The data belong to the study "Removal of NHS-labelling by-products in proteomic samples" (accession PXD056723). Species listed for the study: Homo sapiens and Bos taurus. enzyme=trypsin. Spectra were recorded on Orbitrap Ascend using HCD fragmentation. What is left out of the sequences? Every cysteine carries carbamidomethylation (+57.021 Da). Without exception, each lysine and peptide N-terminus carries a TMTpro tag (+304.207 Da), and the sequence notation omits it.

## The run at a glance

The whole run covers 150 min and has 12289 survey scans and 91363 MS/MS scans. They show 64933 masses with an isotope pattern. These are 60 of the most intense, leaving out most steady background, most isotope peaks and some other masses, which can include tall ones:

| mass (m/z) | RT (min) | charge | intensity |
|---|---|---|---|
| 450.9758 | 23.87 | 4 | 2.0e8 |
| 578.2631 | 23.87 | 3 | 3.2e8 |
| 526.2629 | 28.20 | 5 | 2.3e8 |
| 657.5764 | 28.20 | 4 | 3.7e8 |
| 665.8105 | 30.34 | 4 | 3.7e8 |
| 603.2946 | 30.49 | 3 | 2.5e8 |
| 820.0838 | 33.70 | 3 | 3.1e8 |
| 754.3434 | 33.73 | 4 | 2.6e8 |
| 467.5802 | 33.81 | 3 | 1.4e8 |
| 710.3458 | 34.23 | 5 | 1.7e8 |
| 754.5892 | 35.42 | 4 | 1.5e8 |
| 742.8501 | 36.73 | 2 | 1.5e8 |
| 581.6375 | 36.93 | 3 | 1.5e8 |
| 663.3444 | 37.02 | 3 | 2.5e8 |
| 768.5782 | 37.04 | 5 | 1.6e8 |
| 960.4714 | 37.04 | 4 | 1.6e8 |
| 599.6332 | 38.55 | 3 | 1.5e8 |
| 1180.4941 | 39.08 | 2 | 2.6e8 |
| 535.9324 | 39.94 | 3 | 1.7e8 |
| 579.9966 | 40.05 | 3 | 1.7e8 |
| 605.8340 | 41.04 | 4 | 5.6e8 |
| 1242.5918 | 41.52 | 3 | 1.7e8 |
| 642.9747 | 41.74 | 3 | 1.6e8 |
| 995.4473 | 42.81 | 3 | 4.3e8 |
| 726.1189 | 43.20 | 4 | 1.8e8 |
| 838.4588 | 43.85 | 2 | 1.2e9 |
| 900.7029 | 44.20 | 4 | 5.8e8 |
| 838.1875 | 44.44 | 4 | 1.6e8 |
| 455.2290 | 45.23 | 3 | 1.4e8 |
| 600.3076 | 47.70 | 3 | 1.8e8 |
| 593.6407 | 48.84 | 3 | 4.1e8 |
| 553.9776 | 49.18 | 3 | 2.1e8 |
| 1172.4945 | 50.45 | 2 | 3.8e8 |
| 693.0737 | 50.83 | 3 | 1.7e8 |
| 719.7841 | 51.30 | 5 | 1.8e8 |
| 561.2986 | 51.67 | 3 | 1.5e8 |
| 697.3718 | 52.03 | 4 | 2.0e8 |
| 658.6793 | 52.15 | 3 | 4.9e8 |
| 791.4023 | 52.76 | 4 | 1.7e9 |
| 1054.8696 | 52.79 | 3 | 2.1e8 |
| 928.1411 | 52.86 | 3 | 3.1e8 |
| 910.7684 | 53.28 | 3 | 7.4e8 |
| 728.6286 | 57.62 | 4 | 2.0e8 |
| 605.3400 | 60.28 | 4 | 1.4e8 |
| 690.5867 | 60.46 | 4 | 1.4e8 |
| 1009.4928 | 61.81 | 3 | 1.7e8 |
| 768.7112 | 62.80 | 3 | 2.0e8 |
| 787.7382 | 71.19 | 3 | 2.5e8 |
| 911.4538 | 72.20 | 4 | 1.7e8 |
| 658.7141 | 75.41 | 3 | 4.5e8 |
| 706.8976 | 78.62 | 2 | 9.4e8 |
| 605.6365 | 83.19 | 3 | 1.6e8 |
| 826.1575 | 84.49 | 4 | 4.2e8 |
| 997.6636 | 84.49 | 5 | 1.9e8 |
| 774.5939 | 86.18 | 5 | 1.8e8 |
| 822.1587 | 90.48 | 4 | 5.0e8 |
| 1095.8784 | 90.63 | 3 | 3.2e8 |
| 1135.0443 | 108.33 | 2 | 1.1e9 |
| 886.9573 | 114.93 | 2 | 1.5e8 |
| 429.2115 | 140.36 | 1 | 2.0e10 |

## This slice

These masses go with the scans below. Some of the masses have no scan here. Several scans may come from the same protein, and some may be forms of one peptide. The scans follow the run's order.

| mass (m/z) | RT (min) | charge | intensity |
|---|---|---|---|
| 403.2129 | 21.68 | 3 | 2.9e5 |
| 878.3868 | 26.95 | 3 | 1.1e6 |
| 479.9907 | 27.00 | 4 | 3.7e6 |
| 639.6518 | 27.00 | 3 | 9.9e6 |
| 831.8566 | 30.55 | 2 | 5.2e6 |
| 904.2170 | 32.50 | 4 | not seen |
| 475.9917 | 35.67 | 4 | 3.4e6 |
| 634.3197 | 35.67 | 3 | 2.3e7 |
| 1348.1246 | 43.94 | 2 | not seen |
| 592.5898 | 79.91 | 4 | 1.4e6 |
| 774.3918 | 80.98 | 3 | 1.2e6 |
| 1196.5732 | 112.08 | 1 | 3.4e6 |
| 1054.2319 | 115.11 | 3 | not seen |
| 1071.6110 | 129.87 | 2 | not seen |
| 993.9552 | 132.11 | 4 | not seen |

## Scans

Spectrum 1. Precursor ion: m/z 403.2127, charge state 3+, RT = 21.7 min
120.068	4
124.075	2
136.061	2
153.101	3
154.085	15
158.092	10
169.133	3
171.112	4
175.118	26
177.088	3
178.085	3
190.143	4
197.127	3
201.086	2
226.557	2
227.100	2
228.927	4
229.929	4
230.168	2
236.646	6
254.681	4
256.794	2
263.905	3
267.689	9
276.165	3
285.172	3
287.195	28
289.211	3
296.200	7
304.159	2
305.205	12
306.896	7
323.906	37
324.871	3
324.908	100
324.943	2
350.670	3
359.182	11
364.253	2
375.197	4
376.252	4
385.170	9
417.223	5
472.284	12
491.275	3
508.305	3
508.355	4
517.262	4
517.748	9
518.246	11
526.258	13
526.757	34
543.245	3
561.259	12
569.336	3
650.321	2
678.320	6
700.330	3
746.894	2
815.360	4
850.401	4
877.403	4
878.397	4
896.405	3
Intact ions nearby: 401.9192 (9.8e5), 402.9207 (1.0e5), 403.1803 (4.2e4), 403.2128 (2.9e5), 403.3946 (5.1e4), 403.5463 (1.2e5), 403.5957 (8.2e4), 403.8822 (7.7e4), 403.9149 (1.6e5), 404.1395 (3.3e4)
What each peak is:
m/z 175.118: y(1)
m/z 304.159: y(2)
m/z 375.197: y(3)
m/z 561.259: y(5)
m/z 359.182: y(6)^2+
m/z 376.252: b(1)
m/z 491.275: b(2)
m/z 417.223: b(5)^2+
m/z 517.262: b(7)^2+
m/z 158.092: y(1)-NH3
m/z 543.245: y(5)-H2O
m/z 700.330: y(6)-NH3
m/z 350.670: y(6)-NH3^2+
m/z 815.360: y(7)-NH3
Likeliest peptide: ADRGEAER (99%)
Source protein: Hepatoma-derived growth factor-related protein 2 (HDGFL2, Q7Z4V5)

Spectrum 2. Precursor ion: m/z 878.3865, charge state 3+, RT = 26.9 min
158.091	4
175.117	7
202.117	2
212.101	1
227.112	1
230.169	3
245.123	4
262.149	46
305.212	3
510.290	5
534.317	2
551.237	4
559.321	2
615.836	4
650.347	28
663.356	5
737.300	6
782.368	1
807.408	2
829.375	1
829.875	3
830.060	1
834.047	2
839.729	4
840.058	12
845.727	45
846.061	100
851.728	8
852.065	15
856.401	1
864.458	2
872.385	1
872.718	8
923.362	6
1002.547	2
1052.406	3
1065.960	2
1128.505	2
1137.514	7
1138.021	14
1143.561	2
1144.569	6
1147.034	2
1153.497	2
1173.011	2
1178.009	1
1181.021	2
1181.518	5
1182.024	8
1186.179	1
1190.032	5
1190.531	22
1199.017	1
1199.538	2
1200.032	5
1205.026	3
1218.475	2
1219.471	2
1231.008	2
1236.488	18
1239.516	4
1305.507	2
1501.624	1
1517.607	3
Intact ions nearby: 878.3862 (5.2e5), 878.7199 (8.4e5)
What each peak is:
m/z 175.117: y(1)
m/z 262.149: y(2)
m/z 551.237: y(5)
m/z 737.300: y(7)
m/z 923.362: y(9)
m/z 1052.406: y(10)
m/z 1236.488: y(12)
m/z 534.317: b(2)
m/z 663.356: b(3)
m/z 510.290: b(6)^2+
m/z 615.836: b(8)^2+
m/z 158.091: y(1)-NH3
m/z 245.123: y(2)-NH3
m/z 1218.475: y(12)-H2O
m/z 1219.471: y(12)-NH3
m/z 1305.507: y(13)-H3PO4
m/z 1002.547: b(6)-NH3
m/z 650.347: b(9)-H3PO4^2+
m/z 782.368: b(11)-H2O^2+
m/z 1137.514: b(19)-H3PO4^2+
m/z 1181.021: b(20)-H3PO4^2+
m/z 845.727: p-H3PO4^3+
m/z 872.385: p-H2O^3+
m/z 872.718: p-NH3^3+
m/z 212.101: internal PN
m/z 305.212: tag ion
m/z 846.061: p-H3PO4^3+ iso1
m/z 1138.021: b(19)-H3PO4^2+ iso1
m/z 1181.518: b(20)-H3PO4^2+ iso1
m/z 1182.024: b(20)-H3PO4^2+ iso2
Likeliest peptide: TQEISRPNS[Phospho]PSEGEGESSDSR (99%)
Source protein: Arginine-glutamic acid dipeptide repeats protein (RERE, Q9P2R6)

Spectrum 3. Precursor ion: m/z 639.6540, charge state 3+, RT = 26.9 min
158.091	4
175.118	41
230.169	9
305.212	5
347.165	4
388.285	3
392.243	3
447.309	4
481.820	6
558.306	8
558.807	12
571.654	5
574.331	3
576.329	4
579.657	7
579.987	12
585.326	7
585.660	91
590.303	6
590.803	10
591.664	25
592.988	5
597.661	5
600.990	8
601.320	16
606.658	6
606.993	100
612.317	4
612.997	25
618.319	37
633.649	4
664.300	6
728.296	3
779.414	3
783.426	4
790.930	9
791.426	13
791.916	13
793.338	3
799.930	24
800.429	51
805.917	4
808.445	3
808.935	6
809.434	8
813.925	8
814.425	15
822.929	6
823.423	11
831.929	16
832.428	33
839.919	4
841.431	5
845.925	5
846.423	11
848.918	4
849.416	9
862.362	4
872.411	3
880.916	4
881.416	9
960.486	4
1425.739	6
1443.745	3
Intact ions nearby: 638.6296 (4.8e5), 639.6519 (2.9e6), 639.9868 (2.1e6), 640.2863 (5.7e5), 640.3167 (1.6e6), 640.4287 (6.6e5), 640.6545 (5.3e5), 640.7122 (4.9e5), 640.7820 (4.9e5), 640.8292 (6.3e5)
What each peak is:
m/z 175.118: y(1)
m/z 728.296: y(6)
m/z 447.309: b(2)^2+
m/z 814.425: b(8)^2+
m/z 158.091: y(1)-NH3
m/z 664.300: y(6)-CH4SO
m/z 481.820: b(3)-H3PO4^2+
m/z 822.929: b(9)-H3PO4^2+
m/z 606.993: p-H3PO4^3+
m/z 618.319: p-CH4SO^3+
m/z 633.649: p-H2O^3+
m/z 305.212: tag ion
m/z 823.423: b(9)-H3PO4^2+ iso1
Likeliest peptide: KRS[Phospho]EGFSM[Oxidation]DR (95%)
Source protein: Hepatoma-derived growth factor-related protein 2 (HDGFL2, Q7Z4V5)

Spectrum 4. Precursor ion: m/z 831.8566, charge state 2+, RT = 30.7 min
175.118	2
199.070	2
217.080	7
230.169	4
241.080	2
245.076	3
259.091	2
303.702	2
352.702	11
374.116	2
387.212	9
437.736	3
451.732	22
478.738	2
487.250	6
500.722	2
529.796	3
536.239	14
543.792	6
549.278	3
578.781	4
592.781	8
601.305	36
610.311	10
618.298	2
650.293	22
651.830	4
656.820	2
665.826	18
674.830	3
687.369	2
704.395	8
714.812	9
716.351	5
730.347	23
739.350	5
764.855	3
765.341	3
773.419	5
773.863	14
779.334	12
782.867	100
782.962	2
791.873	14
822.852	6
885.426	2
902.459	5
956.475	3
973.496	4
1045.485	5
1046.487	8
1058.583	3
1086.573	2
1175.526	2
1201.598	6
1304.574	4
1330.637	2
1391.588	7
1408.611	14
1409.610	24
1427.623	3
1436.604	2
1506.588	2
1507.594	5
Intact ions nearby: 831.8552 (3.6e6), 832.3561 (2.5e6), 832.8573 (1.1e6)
What each peak is:
m/z 704.395: b(4)
m/z 500.722: b(6)^2+
m/z 536.239: b(7)^2+
m/z 592.781: b(8)^2+
m/z 650.293: b(9)^2+
m/z 714.812: b(10)^2+
m/z 779.334: b(11)^2+
m/z 217.080: y(2)-H2O
m/z 687.369: b(4)-NH3
m/z 773.419: b(5)-H3PO4
m/z 902.459: b(6)-H3PO4
m/z 451.732: b(6)-H3PO4^2+
m/z 973.496: b(7)-H3PO4
m/z 487.250: b(7)-H3PO4^2+
m/z 1086.573: b(8)-H3PO4
m/z 543.792: b(8)-H3PO4^2+
m/z 1201.598: b(9)-H3PO4
m/z 601.305: b(9)-H3PO4^2+
m/z 1330.637: b(10)-H3PO4
m/z 665.826: b(10)-H3PO4^2+
m/z 730.347: b(11)-H3PO4^2+
m/z 782.867: p-H3PO4^2+
m/z 822.852: p-H2O^2+
m/z 241.080: internal EE-H2O
m/z 245.076: internal DE
m/z 259.091: internal EE
m/z 374.116: internal DEE
Likeliest peptide: ARGDS[Phospho]EALDEES (98%)
Source protein: Hepatoma-derived growth factor-related protein 2 (HDGFL2, Q7Z4V5)

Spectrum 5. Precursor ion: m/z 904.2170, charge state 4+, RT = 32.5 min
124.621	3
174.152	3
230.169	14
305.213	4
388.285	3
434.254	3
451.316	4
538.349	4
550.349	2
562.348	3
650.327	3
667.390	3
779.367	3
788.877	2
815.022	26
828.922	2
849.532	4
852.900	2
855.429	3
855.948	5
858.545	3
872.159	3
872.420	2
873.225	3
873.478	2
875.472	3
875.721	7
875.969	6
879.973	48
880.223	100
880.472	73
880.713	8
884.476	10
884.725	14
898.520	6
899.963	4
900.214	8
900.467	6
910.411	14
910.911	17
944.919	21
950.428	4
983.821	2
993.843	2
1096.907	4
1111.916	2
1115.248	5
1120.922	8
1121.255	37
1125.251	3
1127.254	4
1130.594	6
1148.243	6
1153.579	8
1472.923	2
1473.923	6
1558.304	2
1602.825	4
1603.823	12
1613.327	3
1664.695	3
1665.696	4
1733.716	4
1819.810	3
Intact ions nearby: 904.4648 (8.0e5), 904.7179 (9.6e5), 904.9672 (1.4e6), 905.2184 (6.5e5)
What each peak is: none
Likeliest peptide: not identified

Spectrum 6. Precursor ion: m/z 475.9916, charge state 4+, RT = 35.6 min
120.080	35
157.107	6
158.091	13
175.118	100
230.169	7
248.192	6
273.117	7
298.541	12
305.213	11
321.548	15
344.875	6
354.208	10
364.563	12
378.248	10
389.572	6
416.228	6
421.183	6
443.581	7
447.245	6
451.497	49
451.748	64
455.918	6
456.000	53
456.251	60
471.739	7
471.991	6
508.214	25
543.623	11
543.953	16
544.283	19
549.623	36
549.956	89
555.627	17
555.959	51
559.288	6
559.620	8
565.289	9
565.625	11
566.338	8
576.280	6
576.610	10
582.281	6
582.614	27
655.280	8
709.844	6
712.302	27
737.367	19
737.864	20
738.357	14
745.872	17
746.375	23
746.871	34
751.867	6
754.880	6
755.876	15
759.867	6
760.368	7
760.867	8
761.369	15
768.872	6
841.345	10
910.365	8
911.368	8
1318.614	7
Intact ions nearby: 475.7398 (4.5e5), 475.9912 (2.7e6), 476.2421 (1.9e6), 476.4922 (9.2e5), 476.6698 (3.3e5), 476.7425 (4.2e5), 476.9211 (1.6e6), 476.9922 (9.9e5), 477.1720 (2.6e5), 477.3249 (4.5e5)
What each peak is:
m/z 175.118: y(1)
m/z 421.183: y(3)
m/z 508.214: y(4)
m/z 655.280: y(5)
m/z 712.302: y(6)
m/z 841.345: y(7)
m/z 298.541: b(2)^3+
m/z 354.208: b(3)^3+
m/z 416.228: b(5)^3+
m/z 576.280: b(9)^3+
m/z 157.107: y(1)-H2O
m/z 158.091: y(1)-NH3
m/z 273.117: y(2)-NH3
m/z 910.365: y(8)-H3PO4
m/z 451.497: p-H3PO4^4+
m/z 471.739: p-NH3^4+
m/z 120.080: immonium F
m/z 305.213: tag ion
m/z 451.748: p-H3PO4^4+ iso1
m/z 471.991: p-NH3^4+ iso1
m/z 576.610: b(9)^3+ iso1
m/z 911.368: y(8)-H3PO4 iso1
Likeliest peptide: KRS[Phospho]EGFSMDR (99%)
Source protein: Hepatoma-derived growth factor-related protein 2 (HDGFL2, Q7Z4V5)

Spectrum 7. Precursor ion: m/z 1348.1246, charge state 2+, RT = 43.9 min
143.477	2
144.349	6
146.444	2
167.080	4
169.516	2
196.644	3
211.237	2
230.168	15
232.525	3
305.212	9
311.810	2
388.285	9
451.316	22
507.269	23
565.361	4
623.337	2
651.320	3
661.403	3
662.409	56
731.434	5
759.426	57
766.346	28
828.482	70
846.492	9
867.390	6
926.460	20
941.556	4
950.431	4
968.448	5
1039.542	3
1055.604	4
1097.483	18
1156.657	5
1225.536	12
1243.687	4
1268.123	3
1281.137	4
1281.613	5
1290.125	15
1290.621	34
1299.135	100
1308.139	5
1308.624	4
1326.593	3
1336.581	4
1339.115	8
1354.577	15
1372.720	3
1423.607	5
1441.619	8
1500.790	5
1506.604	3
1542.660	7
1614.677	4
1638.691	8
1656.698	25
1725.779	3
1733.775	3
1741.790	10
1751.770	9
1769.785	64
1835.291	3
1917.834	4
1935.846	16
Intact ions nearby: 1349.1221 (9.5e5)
What each peak is:
m/z 451.316: y(1)
m/z 565.361: y(2)
m/z 662.409: y(3)
m/z 926.460: y(5)
m/z 1039.542: y(6)
m/z 507.269: b(2)
m/z 651.320: b(4)
m/z 766.346: b(5)
m/z 867.390: b(6)
m/z 968.448: b(7)
m/z 1097.483: b(8)
m/z 1225.536: b(9)
m/z 1354.577: b(10)
m/z 1441.619: b(11)
m/z 1542.660: b(12)
m/z 1656.698: b(13)
m/z 1769.785: b(14)
m/z 731.434: y(4)-H3PO4
m/z 828.482: y(5)-H3PO4
m/z 941.556: y(6)-H3PO4
m/z 1055.604: y(7)-H3PO4
m/z 1156.657: y(8)-H3PO4
m/z 1243.687: y(9)-H3PO4
m/z 1372.720: y(10)-H3PO4
m/z 1500.790: y(11)-H3PO4
m/z 950.431: b(7)-H2O
m/z 1336.581: b(10)-H2O
m/z 1423.607: b(11)-H2O
m/z 1638.691: b(13)-H2O
m/z 1751.770: b(14)-H2O
m/z 1935.846: b(16)-H3PO4
m/z 1326.593: a(10)
m/z 1741.790: a(14)
m/z 1299.135: p-H3PO4^2+
m/z 1339.115: p-H2O^2+
m/z 305.212: tag ion
Likeliest peptide: SDGSDTTEQESTNLPS[Phospho]PNK (99%)
Source protein: Very large A-kinase anchor protein (CRYBG3, Q68DQ2)

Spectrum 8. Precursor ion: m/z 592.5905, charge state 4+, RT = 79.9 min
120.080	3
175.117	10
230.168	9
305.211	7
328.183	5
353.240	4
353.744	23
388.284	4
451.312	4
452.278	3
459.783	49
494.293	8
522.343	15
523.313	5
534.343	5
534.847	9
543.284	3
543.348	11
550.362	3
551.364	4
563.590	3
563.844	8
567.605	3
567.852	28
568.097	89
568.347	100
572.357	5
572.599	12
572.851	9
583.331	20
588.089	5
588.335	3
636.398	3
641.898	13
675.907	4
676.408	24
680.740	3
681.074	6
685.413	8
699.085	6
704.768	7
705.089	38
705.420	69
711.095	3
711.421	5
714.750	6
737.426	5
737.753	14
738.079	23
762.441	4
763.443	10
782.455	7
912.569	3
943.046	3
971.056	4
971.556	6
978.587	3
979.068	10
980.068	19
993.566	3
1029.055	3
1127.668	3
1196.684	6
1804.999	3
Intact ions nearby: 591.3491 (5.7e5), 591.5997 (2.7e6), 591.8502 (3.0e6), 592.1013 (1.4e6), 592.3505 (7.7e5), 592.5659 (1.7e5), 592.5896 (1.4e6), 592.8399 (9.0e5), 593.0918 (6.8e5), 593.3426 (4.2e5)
What each peak is:
m/z 175.117: y(1)
m/z 353.744: y(3)^2+
m/z 459.783: y(5)^2+
m/z 543.284: y(6)^2+
m/z 452.278: b(1)
m/z 523.313: b(2)
m/z 636.398: b(3)
m/z 534.847: b(4)^2+
m/z 641.898: b(6)^2+
m/z 494.293: y(6)-H3PO4^2+
m/z 676.408: b(7)-H3PO4^2+
m/z 568.097: p-H3PO4^4+
m/z 588.089: p-H2O^4+
m/z 588.335: p-NH3^4+
m/z 120.080: immonium F
m/z 305.211: tag ion
m/z 568.347: p-H3PO4^4+ iso1
Likeliest peptide: FALKVDS[Phospho]PDVKR (99%)
Source protein: Hepatoma-derived growth factor-related protein 2 (HDGFL2, Q7Z4V5)

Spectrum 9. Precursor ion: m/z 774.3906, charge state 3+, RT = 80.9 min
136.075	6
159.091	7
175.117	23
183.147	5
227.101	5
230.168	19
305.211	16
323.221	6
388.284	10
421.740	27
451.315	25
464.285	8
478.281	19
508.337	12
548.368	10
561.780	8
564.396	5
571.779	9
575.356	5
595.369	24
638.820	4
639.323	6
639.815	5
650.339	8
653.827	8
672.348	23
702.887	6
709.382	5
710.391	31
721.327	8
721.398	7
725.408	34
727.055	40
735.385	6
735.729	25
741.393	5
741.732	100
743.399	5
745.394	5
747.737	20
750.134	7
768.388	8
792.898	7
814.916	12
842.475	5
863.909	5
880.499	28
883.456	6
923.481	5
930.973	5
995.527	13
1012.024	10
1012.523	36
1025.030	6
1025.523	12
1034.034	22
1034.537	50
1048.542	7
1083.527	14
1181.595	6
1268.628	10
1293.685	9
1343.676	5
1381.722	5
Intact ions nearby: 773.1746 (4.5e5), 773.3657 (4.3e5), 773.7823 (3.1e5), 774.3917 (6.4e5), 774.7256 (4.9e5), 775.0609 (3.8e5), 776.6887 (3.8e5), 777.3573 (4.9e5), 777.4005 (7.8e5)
What each peak is:
m/z 451.315: y(1)
m/z 508.337: y(2)
m/z 595.369: y(3)
m/z 710.391: y(4)
m/z 880.499: y(6)
m/z 995.527: y(7)
m/z 1181.595: y(8)
m/z 1268.628: y(9)
m/z 1381.722: y(10)
m/z 575.356: b(2)
m/z 721.327: b(9)^2+
m/z 863.909: b(12)^2+
m/z 842.475: b(5)-H3PO4
m/z 421.740: b(5)-H3PO4^2+
m/z 478.281: b(6)-H3PO4^2+
m/z 561.780: b(7)-H2O^2+
m/z 1343.676: b(9)-H3PO4
m/z 672.348: b(9)-H3PO4^2+
m/z 814.916: b(12)-H3PO4^2+
m/z 741.732: p-H3PO4^3+
m/z 768.388: p-H2O^3+
m/z 159.091: immonium W
m/z 305.211: tag ion
Likeliest peptide: NRPTS[Phospho]ISWDGLDSGK (90%) / NRPT[Phospho]SISWDGLDSGK (10%)
Source protein: Phosphatidylethanolamine-binding protein 1 (PEBP1, P30086)

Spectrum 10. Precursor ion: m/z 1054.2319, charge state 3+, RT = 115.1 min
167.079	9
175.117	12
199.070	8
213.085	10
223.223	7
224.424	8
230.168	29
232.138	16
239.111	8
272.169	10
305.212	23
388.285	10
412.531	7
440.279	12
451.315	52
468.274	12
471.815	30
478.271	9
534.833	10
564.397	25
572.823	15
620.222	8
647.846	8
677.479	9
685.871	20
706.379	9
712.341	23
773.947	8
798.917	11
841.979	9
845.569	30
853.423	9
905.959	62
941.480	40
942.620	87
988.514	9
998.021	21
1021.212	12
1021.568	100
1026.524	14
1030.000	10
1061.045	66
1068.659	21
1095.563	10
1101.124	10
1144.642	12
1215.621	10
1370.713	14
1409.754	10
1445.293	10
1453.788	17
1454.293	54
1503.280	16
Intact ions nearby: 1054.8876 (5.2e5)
What each peak is:
m/z 451.315: y(1)
m/z 564.397: y(2)
m/z 677.479: y(3)
m/z 845.569: y(5)
m/z 942.620: y(6)
m/z 471.815: y(6)^2+
m/z 468.274: b(1)
m/z 712.341: b(3)
m/z 1144.642: b(4)
m/z 572.823: b(4)^2+
m/z 685.871: b(6)^2+
m/z 798.917: b(8)^2+
m/z 905.959: b(10)^2+
m/z 941.480: b(11)^2+
m/z 998.021: b(12)^2+
m/z 1026.524: b(13)^2+
m/z 1068.659: y(8)-H3PO4
m/z 534.833: y(8)-H3PO4^2+
m/z 1061.045: b(14)-H3PO4^2+
m/z 440.279: a(1)
m/z 1021.568: p-H3PO4^3+
m/z 305.212: tag ion
Likeliest peptide: YEDKPEPEVDALGS[Phospho]PPALLK (99%)
Source protein: Very large A-kinase anchor protein (CRYBG3, Q68DQ2)

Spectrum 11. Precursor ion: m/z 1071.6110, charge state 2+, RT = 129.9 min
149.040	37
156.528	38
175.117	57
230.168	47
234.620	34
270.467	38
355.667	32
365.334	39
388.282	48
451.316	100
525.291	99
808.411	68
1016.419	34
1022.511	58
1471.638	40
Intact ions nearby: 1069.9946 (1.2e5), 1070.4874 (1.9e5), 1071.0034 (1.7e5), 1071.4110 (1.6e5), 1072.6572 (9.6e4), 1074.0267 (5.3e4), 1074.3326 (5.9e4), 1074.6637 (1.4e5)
What each peak is: none
Likeliest peptide: not identified

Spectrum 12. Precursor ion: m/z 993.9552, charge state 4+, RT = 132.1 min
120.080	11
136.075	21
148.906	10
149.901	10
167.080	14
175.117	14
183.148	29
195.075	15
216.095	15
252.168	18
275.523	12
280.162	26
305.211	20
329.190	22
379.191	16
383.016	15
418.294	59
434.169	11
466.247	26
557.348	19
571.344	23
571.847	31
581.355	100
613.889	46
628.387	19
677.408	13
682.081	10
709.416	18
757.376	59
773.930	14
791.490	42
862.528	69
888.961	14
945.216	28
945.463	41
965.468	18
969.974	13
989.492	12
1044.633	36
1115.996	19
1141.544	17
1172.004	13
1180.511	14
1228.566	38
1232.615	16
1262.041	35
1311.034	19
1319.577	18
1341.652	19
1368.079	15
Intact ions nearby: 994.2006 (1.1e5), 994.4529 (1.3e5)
What each peak is:
m/z 175.117: y(1)
m/z 329.190: y(3)
m/z 466.247: y(4)
m/z 757.376: y(7)
m/z 379.191: y(7)^2+
m/z 1311.034: y(23)^2+
m/z 418.294: b(1)
m/z 581.355: b(2)
m/z 791.490: b(4)
m/z 862.528: b(5)
m/z 1141.544: y(11)-H3PO4
m/z 1228.566: y(12)-H3PO4
m/z 1341.652: y(13)-H3PO4
m/z 1115.996: y(21)-H3PO4^2+
m/z 1180.511: y(22)-H3PO4^2+
m/z 1262.041: y(23)-H3PO4^2+
m/z 1044.633: b(7)-H3PO4
m/z 216.095: internal SQ
m/z 136.075: immonium Y
m/z 305.211: tag ion
Likeliest peptide: IYPLALS[Phospho]PIYEDDSSQEDILSSEVS[Phospho]PGHHGPR (65%) / IYPLALS[Phospho]PIYEDDSSQEDILSS[Phospho]EVSPGHHGPR (20%)
Source protein: Very large A-kinase anchor protein (CRYBG3, Q68DQ2)

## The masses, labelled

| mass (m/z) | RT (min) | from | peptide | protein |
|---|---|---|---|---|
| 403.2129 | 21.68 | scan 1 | ADRGEAER | HDGFL2 |
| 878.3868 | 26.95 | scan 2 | TQEISRPNS[Phospho]PSEGEGESSDSR | RERE |
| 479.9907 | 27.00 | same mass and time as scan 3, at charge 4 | KRS[Phospho]EGFSM[Oxidation]DR | HDGFL2 |
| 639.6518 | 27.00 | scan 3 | KRS[Phospho]EGFSM[Oxidation]DR | HDGFL2 |
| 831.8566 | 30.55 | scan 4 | ARGDS[Phospho]EALDEES | HDGFL2 |
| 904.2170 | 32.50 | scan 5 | no label | - |
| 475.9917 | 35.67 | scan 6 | KRS[Phospho]EGFSMDR | HDGFL2 |
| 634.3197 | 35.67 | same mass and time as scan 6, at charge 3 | KRS[Phospho]EGFSMDR | HDGFL2 |
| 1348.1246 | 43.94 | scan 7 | SDGSDTTEQESTNLPS[Phospho]PNK | CRYBG3 |
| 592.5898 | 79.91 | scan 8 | FALKVDS[Phospho]PDVKR | HDGFL2 |
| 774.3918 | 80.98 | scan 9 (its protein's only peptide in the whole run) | NRPTS[Phospho]ISWDGLDSGK (site uncertain) | PEBP1 (rests on one peptide) |
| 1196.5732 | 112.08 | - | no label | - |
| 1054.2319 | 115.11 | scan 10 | YEDKPEPEVDALGS[Phospho]PPALLK | CRYBG3 |
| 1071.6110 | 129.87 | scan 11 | no label | - |
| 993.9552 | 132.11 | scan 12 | IYPLALS[Phospho]PIYEDDSSQEDILSSEVS[Phospho]PGHHGPR (site uncertain) | CRYBG3 |

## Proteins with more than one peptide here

- Scans 1, 3, 4, 6 and 8: 4 peptides of Hepatoma-derived growth factor-related protein 2 (HDGFL2, Q7Z4V5). These scans cover residues 357-364, 452-461, 484-495 and 660-671 of its 671 residues.
- Scans 7, 10 and 12: 3 peptides of Very large A-kinase anchor protein (CRYBG3, Q68DQ2). These scans cover residues 442-460, 918-937 and 2080-2111 of its 2970 residues.